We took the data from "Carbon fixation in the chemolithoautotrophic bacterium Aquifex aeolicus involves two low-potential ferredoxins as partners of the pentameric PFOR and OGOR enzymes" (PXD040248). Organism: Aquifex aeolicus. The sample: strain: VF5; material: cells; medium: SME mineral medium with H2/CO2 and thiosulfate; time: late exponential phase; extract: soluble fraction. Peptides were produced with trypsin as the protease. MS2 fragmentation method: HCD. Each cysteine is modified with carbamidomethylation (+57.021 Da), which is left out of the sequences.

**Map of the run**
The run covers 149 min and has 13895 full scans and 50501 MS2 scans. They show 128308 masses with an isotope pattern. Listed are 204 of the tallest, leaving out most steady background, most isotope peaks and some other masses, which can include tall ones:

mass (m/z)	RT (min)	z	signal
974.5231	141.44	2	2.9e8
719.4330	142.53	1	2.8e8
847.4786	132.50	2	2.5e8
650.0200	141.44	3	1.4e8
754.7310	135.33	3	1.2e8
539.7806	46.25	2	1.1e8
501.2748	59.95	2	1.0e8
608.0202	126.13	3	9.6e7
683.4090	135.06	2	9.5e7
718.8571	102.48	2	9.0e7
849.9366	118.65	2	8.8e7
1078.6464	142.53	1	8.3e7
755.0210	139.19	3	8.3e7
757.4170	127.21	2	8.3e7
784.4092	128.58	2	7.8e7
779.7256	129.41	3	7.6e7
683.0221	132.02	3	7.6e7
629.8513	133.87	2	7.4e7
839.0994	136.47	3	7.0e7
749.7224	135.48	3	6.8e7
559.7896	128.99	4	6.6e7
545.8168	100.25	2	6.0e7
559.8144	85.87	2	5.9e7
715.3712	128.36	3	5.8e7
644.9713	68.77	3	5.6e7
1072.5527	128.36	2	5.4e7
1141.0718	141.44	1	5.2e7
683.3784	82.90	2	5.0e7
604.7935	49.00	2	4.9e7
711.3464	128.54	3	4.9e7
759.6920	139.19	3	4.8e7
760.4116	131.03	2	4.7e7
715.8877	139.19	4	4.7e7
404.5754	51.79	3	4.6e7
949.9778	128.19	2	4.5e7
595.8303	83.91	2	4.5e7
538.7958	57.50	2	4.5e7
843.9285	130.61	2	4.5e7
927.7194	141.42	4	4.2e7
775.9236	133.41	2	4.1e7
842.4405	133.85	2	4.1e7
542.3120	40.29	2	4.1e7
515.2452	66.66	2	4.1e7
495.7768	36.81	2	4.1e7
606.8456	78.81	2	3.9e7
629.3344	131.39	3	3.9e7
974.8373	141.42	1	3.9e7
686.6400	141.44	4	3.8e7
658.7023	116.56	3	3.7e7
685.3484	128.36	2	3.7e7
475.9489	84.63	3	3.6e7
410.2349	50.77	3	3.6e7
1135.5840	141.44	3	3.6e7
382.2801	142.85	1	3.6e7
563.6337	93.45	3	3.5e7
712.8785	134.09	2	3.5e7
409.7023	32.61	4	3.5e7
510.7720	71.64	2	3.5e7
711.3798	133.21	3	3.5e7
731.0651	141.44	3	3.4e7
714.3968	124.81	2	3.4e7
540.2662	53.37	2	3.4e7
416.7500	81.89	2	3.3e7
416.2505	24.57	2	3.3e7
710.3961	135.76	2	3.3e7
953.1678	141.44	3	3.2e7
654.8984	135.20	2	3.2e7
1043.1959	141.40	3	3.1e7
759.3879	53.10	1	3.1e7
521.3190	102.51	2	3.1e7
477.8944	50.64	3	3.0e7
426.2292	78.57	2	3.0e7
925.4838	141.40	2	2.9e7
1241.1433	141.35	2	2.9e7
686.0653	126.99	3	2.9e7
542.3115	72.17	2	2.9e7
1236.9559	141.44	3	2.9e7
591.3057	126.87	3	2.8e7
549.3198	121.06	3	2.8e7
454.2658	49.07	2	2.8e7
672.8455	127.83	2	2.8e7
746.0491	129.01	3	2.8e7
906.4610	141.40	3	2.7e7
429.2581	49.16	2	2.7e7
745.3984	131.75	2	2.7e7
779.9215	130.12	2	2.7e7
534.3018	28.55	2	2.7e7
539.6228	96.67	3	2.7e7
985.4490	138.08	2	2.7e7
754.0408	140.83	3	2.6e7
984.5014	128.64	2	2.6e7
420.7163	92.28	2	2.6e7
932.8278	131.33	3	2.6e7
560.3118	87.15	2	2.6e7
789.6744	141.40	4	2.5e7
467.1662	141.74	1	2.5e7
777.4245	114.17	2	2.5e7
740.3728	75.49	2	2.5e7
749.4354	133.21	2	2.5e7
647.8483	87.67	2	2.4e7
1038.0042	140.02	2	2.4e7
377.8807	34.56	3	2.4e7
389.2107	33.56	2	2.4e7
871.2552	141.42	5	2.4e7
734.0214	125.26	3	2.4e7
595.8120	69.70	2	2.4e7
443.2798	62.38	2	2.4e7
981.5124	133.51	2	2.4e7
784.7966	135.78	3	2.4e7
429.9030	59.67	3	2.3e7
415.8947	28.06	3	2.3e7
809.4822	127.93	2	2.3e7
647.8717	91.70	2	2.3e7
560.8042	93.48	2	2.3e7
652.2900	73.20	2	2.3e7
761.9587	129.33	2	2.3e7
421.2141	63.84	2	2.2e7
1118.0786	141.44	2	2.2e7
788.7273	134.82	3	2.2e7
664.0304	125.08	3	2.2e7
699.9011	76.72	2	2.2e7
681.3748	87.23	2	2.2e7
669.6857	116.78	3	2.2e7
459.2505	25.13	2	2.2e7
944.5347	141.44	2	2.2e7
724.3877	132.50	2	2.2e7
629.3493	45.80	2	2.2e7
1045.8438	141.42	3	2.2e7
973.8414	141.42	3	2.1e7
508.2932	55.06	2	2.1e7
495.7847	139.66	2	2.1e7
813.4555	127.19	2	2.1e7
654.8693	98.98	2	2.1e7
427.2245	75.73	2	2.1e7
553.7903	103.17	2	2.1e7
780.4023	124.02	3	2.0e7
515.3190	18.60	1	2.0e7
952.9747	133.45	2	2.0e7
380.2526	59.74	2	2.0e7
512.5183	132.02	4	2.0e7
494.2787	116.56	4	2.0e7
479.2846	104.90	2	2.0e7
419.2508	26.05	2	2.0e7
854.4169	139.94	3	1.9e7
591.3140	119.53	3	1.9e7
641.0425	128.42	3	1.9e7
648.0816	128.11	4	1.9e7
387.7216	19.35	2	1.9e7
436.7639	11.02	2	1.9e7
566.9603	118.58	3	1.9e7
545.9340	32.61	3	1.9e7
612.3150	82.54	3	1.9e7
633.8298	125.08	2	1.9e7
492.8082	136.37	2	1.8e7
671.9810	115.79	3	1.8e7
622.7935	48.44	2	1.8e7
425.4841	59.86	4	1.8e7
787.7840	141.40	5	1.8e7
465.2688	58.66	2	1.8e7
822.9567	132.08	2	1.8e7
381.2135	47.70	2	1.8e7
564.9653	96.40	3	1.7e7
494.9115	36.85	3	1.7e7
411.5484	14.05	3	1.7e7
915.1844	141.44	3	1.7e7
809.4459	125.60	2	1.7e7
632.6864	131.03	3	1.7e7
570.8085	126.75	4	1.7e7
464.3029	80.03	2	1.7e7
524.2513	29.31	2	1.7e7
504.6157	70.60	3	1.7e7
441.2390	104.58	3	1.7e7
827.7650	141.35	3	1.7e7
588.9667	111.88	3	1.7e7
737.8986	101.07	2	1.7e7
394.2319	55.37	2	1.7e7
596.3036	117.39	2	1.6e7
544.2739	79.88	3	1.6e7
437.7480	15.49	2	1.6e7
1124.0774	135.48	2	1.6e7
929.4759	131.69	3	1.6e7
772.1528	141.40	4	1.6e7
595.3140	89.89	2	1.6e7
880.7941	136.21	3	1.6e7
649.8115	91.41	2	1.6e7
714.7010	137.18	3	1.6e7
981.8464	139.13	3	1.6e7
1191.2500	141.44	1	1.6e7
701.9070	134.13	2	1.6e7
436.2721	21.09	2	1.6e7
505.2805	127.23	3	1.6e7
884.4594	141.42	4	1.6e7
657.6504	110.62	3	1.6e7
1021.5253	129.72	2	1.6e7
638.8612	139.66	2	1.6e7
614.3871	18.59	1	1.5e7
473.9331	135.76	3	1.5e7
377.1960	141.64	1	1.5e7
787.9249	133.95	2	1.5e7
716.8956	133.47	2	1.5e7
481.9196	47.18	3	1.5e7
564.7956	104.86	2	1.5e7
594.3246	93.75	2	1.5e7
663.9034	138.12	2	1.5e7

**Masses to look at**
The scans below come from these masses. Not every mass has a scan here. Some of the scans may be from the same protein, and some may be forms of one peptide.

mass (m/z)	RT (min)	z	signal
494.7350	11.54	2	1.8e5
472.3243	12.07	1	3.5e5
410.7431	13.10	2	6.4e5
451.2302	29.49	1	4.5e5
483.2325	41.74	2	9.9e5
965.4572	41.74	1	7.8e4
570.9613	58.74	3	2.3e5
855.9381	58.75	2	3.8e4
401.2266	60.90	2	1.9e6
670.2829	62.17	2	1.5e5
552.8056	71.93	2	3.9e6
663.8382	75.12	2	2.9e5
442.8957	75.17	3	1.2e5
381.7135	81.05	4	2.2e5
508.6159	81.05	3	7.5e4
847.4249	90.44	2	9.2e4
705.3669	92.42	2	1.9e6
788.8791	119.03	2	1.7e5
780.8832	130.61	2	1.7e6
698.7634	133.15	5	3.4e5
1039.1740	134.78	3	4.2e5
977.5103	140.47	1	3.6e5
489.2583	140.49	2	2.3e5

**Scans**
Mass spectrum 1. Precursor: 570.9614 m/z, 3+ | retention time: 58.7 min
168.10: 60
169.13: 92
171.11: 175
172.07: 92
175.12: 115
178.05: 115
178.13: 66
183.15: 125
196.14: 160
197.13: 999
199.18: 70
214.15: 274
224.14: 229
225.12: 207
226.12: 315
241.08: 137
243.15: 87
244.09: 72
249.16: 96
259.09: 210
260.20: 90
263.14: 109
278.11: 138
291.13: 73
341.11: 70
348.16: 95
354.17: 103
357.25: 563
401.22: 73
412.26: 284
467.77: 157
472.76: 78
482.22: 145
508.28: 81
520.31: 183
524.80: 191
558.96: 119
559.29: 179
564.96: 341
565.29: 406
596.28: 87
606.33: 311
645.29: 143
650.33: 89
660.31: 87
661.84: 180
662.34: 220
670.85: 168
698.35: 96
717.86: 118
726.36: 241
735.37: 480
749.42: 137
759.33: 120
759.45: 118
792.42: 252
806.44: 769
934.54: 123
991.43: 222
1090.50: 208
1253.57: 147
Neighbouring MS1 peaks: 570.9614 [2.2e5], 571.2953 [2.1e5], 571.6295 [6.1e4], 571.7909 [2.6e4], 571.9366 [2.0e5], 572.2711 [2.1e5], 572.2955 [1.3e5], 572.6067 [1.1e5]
Assignment: QLEEYNKGTQYPIK
Assignment confidence: 99%
Also possible: none
Explained peaks: y2 = 260.20; y3 = 357.25; y4 = 520.31; y6 = 749.42; y7 = 806.44; y8 = 934.54; y8++ = 467.77; y9++ = 524.80; y10++ = 606.33; y11++ = 670.85; y12++ = 735.37; b10++ = 596.28; y11-H2O++ = 661.84; y11-NH3++ = 662.34; y12-H2O++ = 726.36; b2-H2O = 224.14; b2-NH3 = 225.12; b3-NH3 = 354.17; b4-H2O = 482.22; b5-H2O = 645.29; b6-H2O = 759.33; a2 = 214.15; precursor-H2O+++ = 564.96; precursor-NH3+++ = 565.29; int. EE-H2O = 241.08; int. NK = 243.15; int. EE = 259.09; int. YN = 278.11

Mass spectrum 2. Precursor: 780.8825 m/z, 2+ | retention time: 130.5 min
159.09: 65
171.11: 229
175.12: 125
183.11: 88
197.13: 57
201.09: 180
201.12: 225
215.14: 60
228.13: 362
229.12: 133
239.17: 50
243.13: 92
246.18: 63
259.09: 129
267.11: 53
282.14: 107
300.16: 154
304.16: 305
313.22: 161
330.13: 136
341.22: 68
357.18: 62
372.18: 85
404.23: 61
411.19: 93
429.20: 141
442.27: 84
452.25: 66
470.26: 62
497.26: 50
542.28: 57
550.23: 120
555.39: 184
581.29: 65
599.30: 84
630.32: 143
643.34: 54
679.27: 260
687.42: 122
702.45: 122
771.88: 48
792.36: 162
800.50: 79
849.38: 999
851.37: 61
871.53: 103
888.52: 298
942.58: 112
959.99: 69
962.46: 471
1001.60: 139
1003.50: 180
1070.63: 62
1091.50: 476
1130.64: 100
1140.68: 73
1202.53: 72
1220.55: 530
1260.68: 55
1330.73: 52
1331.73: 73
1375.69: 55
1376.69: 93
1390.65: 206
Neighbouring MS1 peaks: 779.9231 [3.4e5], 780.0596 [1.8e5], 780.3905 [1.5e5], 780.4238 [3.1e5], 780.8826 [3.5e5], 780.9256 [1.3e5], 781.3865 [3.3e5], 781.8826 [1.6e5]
Assignment: GIGLEELGIEMDER
Assignment confidence: 99%
Also possible: none
Explained peaks: y1 = 175.12; y2 = 304.16; y4 = 550.23; y5 = 679.27; y6 = 792.36; y7 = 849.38; y8 = 962.46; y9 = 1091.50; y10 = 1220.55; y12 = 1390.65; b2 = 171.11; b3 = 228.13; b4 = 341.22; b5 = 470.26; b6 = 599.30; y10-H2O = 1202.53; b5-H2O = 452.25; b6-H2O = 581.29; a4 = 313.22; a5 = 442.27; precursor-H2O++ = 771.88; int. LE = 243.13; int. EE = 259.09; int. GLE-H2O = 282.14; int. GLE = 300.16; int. LEE = 372.18; int. GLEE = 429.20
Further peaks fit a co-eluting peptide: ITEFQAAIGTLQLR (2+), giving b2 = 215.14; y6 = 687.42; y7 = 800.50; y8 = 871.53; y10 = 1070.63

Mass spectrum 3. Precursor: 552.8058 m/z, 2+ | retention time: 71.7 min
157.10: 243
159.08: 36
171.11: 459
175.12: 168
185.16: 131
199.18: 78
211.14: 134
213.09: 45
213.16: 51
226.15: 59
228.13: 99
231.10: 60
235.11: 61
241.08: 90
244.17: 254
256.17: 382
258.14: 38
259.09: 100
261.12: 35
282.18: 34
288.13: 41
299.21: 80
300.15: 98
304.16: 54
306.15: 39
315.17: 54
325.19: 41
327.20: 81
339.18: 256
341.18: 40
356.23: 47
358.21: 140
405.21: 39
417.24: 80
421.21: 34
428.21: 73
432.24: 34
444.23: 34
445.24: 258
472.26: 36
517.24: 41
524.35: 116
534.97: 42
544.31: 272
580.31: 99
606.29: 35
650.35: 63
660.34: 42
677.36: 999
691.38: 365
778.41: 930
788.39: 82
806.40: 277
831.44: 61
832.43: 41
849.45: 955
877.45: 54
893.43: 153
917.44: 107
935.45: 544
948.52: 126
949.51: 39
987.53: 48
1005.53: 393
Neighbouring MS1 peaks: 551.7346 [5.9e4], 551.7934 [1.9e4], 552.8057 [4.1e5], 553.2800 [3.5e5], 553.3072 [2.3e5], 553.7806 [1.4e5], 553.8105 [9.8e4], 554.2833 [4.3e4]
Assignment: VGVASFVSNPK
Assignment confidence: 99%
Also possible: none
Explained peaks: y2 = 244.17; y3 = 358.21; y4 = 445.24; y5 = 544.31; y6 = 691.38; y7 = 778.41; y8 = 849.45; y9 = 948.52; y10 = 1005.53; b2 = 157.10; b3 = 256.17; b4 = 327.20; y2-H2O = 226.15; y3-NH3 = 341.18; y4-NH3 = 428.21; y10-H2O = 987.53; a4 = 299.21; int. AS = 159.08; int. GVA = 228.13; int. SF = 235.11; int. VAS = 258.14; int. ASF-H2O = 288.13; int. ASF = 306.15; int. GVAS = 315.17; int. VASF = 405.21; int. SFVS = 421.21
Further peaks fit a co-eluting peptide: GIEEPYLER (2+), giving b2 = 171.11; y1 = 175.12; b3 = 300.15; y2 = 304.16; y3 = 417.24; y4 = 580.31; y5 = 677.36; y6 = 806.40; y7 = 935.45

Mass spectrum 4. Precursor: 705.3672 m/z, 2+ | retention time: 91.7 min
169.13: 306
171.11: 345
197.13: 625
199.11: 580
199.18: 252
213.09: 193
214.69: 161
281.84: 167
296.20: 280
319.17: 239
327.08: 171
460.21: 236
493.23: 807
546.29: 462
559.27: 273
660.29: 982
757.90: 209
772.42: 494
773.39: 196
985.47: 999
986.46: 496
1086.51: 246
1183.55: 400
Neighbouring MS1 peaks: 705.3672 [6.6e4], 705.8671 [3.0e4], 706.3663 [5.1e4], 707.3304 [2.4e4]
Assignment: LLPTPDIPEDSGR
Assignment confidence: 99%
Also possible: none
Explained peaks: y3 = 319.17; y6 = 660.29; y7 = 773.39; y9 = 985.47; y9++ = 493.23; y10 = 1086.51; y11 = 1183.55; a2 = 199.18; int. PT-CO = 171.11; int. PT = 199.11; int. PD = 213.09

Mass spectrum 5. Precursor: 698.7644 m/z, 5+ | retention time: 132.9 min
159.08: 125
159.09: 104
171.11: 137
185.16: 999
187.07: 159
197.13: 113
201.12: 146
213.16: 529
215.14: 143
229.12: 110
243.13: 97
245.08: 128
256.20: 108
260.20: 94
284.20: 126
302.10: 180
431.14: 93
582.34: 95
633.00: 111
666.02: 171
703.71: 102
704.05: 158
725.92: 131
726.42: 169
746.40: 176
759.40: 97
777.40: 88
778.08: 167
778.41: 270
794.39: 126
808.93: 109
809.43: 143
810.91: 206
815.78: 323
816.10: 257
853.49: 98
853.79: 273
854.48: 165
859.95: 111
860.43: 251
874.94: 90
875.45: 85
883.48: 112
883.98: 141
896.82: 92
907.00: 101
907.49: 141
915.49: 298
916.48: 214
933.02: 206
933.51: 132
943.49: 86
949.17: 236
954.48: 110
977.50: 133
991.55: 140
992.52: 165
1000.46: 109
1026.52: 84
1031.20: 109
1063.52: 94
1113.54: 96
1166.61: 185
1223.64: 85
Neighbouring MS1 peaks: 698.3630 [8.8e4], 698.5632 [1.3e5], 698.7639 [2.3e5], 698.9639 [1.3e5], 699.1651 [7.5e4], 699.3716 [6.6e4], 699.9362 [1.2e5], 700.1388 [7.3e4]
Assignment: IVADDETGEILGCHIVGPHAGELIHQVVHMIK at M+2
Assignment confidence: 90%
Also possible: none
Explained peaks: y2 = 260.20; y6 = 726.42; y7 = 854.48; y8 = 991.55; y16++ = 883.48; y17++ = 933.02; y21++ = 1166.61; y21+++ = 778.08; y22+++ = 815.78; y25+++ = 915.49; y26+++ = 949.17; b2 = 213.16; b3 = 284.20; b27+++ = 954.48; a2 = 185.16; a3 = 256.20; int. ADD = 302.10; int. ADDE = 431.14; y21+++ M+1 = 778.41

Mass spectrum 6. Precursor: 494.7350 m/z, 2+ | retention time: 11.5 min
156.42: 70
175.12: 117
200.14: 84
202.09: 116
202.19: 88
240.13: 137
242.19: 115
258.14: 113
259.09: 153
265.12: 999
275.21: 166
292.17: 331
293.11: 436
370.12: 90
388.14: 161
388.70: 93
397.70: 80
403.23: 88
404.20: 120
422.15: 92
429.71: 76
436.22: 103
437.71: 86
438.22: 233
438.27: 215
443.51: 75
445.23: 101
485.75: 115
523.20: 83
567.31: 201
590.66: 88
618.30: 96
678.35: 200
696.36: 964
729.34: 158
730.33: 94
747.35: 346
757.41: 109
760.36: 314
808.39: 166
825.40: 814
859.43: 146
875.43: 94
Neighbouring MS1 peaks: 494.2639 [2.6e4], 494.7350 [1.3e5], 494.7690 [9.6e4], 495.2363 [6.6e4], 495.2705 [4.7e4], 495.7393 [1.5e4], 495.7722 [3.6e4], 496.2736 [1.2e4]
Assignment: YEEEYKK
Assignment confidence: 99%
Also possible: none
Explained peaks: y2 = 275.21; y3 = 438.27; y4 = 567.31; y5 = 696.36; y6 = 825.40; b2 = 293.11; b3 = 422.15; y5-H2O = 678.35; y6-H2O++ = 404.20; a2 = 265.12; int. EE = 259.09; int. YK = 292.17; int. EEE-H2O = 370.12; int. EEE = 388.14

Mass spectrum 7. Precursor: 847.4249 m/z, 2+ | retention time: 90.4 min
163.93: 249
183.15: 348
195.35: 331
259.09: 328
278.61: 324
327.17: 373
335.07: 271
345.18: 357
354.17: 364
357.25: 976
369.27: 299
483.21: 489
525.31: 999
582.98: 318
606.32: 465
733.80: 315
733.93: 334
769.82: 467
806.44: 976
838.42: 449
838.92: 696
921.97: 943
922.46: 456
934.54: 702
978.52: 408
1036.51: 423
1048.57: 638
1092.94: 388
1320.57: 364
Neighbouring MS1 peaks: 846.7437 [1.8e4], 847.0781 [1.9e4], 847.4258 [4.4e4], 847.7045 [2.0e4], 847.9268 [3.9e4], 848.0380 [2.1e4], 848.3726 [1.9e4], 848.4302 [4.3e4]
Compared with scan 1, this peptide measures about 17.03 Da lighter. The peaks in common include scan 1's y3, y7, y8 and y10++.
Assignment: [-17.0265]-QLEEYNKGTQYPIK
Assignment confidence: 90%
Also possible: none
Explained peaks: y3 = 357.25; y7 = 806.44; y8 = 934.54; y9 = 1048.57; y10++ = 606.32; b3 = 354.17; b4 = 483.21; b11-NH3 = 1320.57; precursor-H2O++ = 838.42; precursor-NH3++ = 838.92; int. EE = 259.09

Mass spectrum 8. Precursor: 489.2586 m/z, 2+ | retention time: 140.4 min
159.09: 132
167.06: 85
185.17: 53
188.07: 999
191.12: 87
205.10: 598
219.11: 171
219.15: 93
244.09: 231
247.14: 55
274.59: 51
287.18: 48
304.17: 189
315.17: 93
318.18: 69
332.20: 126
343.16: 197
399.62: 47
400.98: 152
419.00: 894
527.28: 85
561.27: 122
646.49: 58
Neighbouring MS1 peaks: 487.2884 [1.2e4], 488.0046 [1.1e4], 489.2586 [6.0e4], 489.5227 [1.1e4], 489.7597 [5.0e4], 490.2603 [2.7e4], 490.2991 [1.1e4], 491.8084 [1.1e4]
Assignment: GGEVIAFVW
Assignment confidence: 99%
Also possible: none
Explained peaks: y1 = 205.10; y2 = 304.17; b3 = 244.09; b4 = 343.16; b6 = 527.28; a4 = 315.17; int. AFV = 318.18; int. IAF = 332.20; imm. W = 159.09

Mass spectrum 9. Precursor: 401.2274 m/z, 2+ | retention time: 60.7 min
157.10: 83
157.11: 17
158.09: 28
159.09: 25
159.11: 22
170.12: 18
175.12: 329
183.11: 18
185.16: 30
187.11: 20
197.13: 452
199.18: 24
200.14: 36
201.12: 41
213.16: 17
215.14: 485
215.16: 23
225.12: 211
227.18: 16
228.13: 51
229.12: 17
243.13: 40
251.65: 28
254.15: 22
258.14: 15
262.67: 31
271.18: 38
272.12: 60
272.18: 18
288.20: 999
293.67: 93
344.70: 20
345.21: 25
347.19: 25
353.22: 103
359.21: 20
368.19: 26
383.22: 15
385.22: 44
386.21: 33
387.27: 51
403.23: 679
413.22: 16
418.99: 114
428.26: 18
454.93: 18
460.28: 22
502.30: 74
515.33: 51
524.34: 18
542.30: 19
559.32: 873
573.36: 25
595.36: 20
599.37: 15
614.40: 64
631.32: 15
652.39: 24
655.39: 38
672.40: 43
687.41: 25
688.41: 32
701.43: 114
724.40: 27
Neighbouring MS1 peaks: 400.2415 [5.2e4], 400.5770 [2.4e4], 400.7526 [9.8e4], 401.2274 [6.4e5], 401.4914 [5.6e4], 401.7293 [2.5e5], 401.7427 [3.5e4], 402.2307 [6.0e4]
Assignment: ELGVDIR
Assignment confidence: 95%
Also possible: none
Explained peaks: y1 = 175.12; y2 = 288.20; y3 = 403.23; y4 = 502.30; y4++ = 251.65; y5 = 559.32; y6 = 672.40; b2 = 243.13; y1-H2O = 157.11; y1-NH3 = 158.09; y2-NH3 = 271.18; y3-H2O = 385.22; y3-NH3 = 386.21; y5-NH3 = 542.30; b2-H2O = 225.12; a2 = 215.14; int. GV = 157.10; int. DI-CO = 201.12; int. DI = 229.12; int. GVD = 272.12

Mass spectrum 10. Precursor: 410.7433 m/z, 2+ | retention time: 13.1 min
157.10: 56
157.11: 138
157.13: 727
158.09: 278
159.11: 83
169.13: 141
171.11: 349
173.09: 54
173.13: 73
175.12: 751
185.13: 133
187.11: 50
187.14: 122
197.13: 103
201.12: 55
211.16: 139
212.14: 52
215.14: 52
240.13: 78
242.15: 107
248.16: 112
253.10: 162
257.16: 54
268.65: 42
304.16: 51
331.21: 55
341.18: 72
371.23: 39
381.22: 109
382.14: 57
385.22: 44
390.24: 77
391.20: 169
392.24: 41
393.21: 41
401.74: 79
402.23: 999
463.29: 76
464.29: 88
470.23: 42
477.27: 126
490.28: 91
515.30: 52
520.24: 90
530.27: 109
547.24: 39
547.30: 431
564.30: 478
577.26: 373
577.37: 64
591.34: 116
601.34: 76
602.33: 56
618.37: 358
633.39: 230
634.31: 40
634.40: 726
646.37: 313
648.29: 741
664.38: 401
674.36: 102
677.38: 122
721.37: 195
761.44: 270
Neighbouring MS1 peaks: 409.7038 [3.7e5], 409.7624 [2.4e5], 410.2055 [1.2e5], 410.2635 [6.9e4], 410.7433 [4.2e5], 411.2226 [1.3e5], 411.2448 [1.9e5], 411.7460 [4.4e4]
Assignment: RVYAGVR
Assignment confidence: 35%
Also possible: something unlisted (65%)
Explained peaks: y1 = 175.12; y3 = 331.21; y6 = 664.38; b4 = 490.28; b5 = 547.30; b6 = 646.37; y1-H2O = 157.11; y1-NH3 = 158.09; y2-NH3 = 257.16; y4-NH3 = 385.22; b5-NH3 = 530.27; a6 = 618.37; precursor-H2O++ = 401.74; precursor-NH3++ = 402.23
Further peaks fit a co-eluting peptide: GLAGESER (2+), giving b2 = 171.11; b3 = 242.15; y2 = 304.16; y3 = 391.20; y4 = 520.24; y5 = 577.26; y6 = 648.29

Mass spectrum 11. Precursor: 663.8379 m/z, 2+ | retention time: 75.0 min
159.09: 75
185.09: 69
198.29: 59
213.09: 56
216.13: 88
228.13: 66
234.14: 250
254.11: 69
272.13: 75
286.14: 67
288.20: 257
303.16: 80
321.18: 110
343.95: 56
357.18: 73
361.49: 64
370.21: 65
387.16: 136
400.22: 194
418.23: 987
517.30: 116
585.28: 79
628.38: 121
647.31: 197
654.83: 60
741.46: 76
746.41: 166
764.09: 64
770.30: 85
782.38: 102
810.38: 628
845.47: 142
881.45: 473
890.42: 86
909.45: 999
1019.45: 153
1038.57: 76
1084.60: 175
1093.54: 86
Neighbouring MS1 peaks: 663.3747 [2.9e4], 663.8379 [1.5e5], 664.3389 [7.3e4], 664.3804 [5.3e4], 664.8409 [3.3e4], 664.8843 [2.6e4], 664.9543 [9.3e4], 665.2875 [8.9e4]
Assignment: RDDFLYVPSSK
Assignment confidence: 99%
Also possible: none
Explained peaks: y2 = 234.14; y3 = 321.18; y4 = 418.23; y5 = 517.30; b3 = 387.16; b5 = 647.31; b6 = 810.38; b7 = 909.45; b9 = 1093.54; y2-H2O = 216.13; y3-H2O = 303.16; y4-H2O = 400.22; a6 = 782.38; a7 = 881.45; precursor-H2O++ = 654.83; int. PS = 185.09; int. PSS-H2O = 254.11; int. PSS = 272.13

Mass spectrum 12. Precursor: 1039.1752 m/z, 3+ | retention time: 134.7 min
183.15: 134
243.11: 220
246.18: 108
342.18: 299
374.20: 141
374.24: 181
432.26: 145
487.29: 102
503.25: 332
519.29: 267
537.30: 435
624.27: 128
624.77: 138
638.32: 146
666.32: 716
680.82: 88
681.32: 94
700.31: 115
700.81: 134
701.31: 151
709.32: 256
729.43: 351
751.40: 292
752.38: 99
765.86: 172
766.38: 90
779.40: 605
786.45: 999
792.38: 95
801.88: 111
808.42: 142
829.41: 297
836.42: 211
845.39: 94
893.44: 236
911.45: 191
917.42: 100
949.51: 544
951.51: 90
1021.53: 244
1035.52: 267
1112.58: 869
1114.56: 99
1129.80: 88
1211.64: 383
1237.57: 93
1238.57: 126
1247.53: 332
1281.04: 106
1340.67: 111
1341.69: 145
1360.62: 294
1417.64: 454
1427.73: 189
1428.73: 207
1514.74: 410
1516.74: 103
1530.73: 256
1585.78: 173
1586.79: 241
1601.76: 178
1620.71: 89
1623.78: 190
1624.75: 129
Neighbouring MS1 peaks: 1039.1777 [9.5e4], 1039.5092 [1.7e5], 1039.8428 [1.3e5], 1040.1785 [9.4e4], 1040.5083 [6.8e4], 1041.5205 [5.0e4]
Assignment: TMYSHPSLSENIGIASSEVYYGPISWVK
Assignment confidence: 99%
Also possible: none
Explained peaks: y2 = 246.18; y3 = 432.26; y4 = 519.29; y6 = 729.43; y7 = 786.45; y8 = 949.51; y9 = 1112.58; y10 = 1211.64; y11 = 1340.67; y12 = 1427.73; y13 = 1514.74; y14 = 1585.78; b8 = 917.42; b11 = 1247.53; b11++ = 624.27; b12 = 1360.62; b12++ = 680.82; b13 = 1417.64; b13++ = 709.32; b14 = 1530.73; b14++ = 765.86; b15 = 1601.76; b13-H2O++ = 700.31; b13-NH3++ = 700.81; b15-H2O++ = 792.38; b11++ M+1 = 624.77; b12++ M+1 = 681.32; b13-NH3++ M+1 = 701.31; y12 M+1 = 1428.73; y14 M+1 = 1586.79

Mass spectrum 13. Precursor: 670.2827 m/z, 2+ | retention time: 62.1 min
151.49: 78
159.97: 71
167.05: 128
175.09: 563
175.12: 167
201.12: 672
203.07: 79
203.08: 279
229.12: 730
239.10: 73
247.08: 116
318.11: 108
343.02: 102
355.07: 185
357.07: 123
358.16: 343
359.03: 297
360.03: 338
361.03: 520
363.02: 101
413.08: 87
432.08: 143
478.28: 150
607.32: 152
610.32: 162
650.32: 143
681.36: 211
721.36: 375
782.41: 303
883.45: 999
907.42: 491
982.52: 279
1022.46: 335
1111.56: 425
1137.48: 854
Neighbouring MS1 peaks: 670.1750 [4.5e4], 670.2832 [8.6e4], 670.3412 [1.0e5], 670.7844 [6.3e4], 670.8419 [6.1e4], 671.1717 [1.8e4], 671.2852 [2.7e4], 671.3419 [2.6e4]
Assignment: AMDDGENEGFVR
Assignment confidence: 99%
Also possible: none
Explained peaks: y1 = 175.12; y4 = 478.28; y5 = 607.32; y6 = 721.36; y8 = 907.42; y9 = 1022.46; y10 = 1137.48; b2 = 203.08; b3 = 318.11; a2 = 175.09
Further peaks fit a co-eluting peptide: VEEVTTATTGGFK (2+), giving b2 = 229.12; b3 = 358.16; y6 = 610.32; y7 = 681.36; y8 = 782.41; y9 = 883.45; y10 = 982.52; y11 = 1111.56

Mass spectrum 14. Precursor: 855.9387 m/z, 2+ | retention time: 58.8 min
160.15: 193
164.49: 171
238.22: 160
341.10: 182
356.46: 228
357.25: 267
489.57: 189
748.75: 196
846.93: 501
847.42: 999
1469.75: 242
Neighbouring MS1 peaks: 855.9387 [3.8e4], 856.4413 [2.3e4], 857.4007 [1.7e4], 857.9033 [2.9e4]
Assignment: QLEEYNKGTQYPIK
Assignment confidence: 60%
Also possible: something unlisted (40%)
Explained peaks: y3 = 357.25; y12 = 1469.75; precursor-H2O++ = 846.93; precursor-NH3++ = 847.42

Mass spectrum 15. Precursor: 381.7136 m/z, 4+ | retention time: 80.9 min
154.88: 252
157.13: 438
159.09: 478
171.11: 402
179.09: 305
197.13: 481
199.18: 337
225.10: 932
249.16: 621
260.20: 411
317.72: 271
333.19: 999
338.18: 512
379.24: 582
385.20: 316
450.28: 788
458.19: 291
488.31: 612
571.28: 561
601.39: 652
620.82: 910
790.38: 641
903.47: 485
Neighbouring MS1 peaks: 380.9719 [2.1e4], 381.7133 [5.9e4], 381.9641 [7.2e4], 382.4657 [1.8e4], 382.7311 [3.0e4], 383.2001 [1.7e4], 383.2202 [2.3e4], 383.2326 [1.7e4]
Assignment: IAVSHILGERDWK
Assignment confidence: 90%
Also possible: none
Explained peaks: y2 = 333.19; y6 = 790.38; y7 = 903.47; y9+++ = 385.20; y10++ = 620.82; a2 = 157.13; int. SHI = 338.18; imm. W = 159.09

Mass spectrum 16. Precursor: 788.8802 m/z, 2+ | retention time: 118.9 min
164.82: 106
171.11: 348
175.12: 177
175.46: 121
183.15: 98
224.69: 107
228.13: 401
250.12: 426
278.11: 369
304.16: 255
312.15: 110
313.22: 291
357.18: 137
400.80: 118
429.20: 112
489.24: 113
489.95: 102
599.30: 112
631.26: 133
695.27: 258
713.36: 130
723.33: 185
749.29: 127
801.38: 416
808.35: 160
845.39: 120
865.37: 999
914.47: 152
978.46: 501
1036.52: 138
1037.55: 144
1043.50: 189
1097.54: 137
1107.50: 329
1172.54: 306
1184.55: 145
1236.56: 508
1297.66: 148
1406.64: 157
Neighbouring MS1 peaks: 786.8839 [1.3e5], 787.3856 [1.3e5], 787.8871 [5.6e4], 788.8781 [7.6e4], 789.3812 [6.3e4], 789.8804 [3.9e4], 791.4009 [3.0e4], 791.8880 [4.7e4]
Against scan 2, the neutral mass is about 16.00 Da heavier. Shared peaks include that scan's b2, b3, b6, y1 and y2. Moved by the same mass: that scan's y5 to 695.27, y6 to 808.35, y7 to 865.37, y8 to 978.46, y9 to 1107.50.
Assignment: GIGLEELGIEM[+15.9949]DER
Assignment confidence: 99%
Also possible: none
Explained peaks: y1 = 175.12; y2 = 304.16; y5 = 695.27; y6 = 808.35; y7 = 865.37; y8 = 978.46; y9 = 1107.50; y12 = 1406.64; b2 = 171.11; b3 = 228.13; b6 = 599.30; y7-CH4SO = 801.38; y9-CH4SO = 1043.50; y10-CH4SO = 1172.54; int. GLEE = 429.20

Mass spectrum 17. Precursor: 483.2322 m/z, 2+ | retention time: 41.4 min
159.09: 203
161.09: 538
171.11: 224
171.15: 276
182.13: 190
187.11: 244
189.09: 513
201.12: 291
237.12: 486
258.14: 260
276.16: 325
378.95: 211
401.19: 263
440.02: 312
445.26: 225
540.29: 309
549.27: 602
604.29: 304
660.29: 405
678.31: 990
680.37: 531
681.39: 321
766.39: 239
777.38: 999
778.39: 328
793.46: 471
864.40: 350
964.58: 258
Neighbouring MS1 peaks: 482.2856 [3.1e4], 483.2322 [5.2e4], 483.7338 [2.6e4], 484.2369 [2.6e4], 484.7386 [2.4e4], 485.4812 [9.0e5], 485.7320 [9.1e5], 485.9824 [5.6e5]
Assignment: TSVESWEK
Assignment confidence: 99%
Also possible: none
Explained peaks: y2 = 276.16; y4 = 549.27; y5 = 678.31; y6 = 777.38; y7 = 864.40; b2 = 189.09; y2-H2O = 258.14; y5-H2O = 660.29; a2 = 161.09; int. SV = 187.11; imm. W = 159.09

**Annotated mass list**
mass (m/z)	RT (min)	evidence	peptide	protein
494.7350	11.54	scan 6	YEEEYKK	rpsH
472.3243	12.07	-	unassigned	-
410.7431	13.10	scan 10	RVYAGVR (only a guess)	rpsH, if the peptide is right
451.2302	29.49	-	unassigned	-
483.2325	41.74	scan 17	TSVESWEK	lpdA
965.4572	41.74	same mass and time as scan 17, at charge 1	TSVESWEK	lpdA
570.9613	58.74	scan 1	QLEEYNKGTQYPIK	rpsH
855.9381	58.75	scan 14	QLEEYNKGTQYPIK (uncertain)	rpsH, if the peptide is right
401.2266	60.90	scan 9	ELGVDIR	lpdA
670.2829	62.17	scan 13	AMDDGENEGFVR	lpdA
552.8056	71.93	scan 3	VGVASFVSNPK	lpdA
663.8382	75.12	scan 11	RDDFLYVPSSK	rpsH
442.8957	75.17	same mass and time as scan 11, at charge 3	RDDFLYVPSSK	rpsH
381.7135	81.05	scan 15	IAVSHILGERDWK	lpdA
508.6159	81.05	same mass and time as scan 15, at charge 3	IAVSHILGERDWK	lpdA
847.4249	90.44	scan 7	[-17.0265]-QLEEYNKGTQYPIK	rpsH
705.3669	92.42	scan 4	LLPTPDIPEDSGR	lpdA
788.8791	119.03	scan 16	GIGLEELGIEM[+15.9949]DER	lpdA
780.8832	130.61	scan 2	GIGLEELGIEMDER	lpdA
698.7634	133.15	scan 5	IVADDETGEILGCHIVGPHAGELIHQVVHMIK at M+2	lpdA
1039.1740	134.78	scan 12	TMYSHPSLSENIGIASSEVYYGPISWVK	lpdA
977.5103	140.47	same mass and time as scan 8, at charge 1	GGEVIAFVW	rpsH
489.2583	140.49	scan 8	GGEVIAFVW	rpsH

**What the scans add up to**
- Scans 1, 6, 7, 8 and 11: 4 peptides of Small ribosomal subunit protein uS8 (rpsH, O67566). These scans cover residues 21-31, 57-63, 82-95 and 160-168 of its 168 residues. Scans 10 and 14 may belong here too.
- Scans 2, 3, 4, 5, 9, 12, 13, 15, 16 and 17: 9 peptides of Dihydrolipoyl dehydrogenase (lpdA, O66945). These scans cover residues 205-217, 225-231, 234-241, 273-286, 324-336, 371-425 and 436-463 of its 465 residues.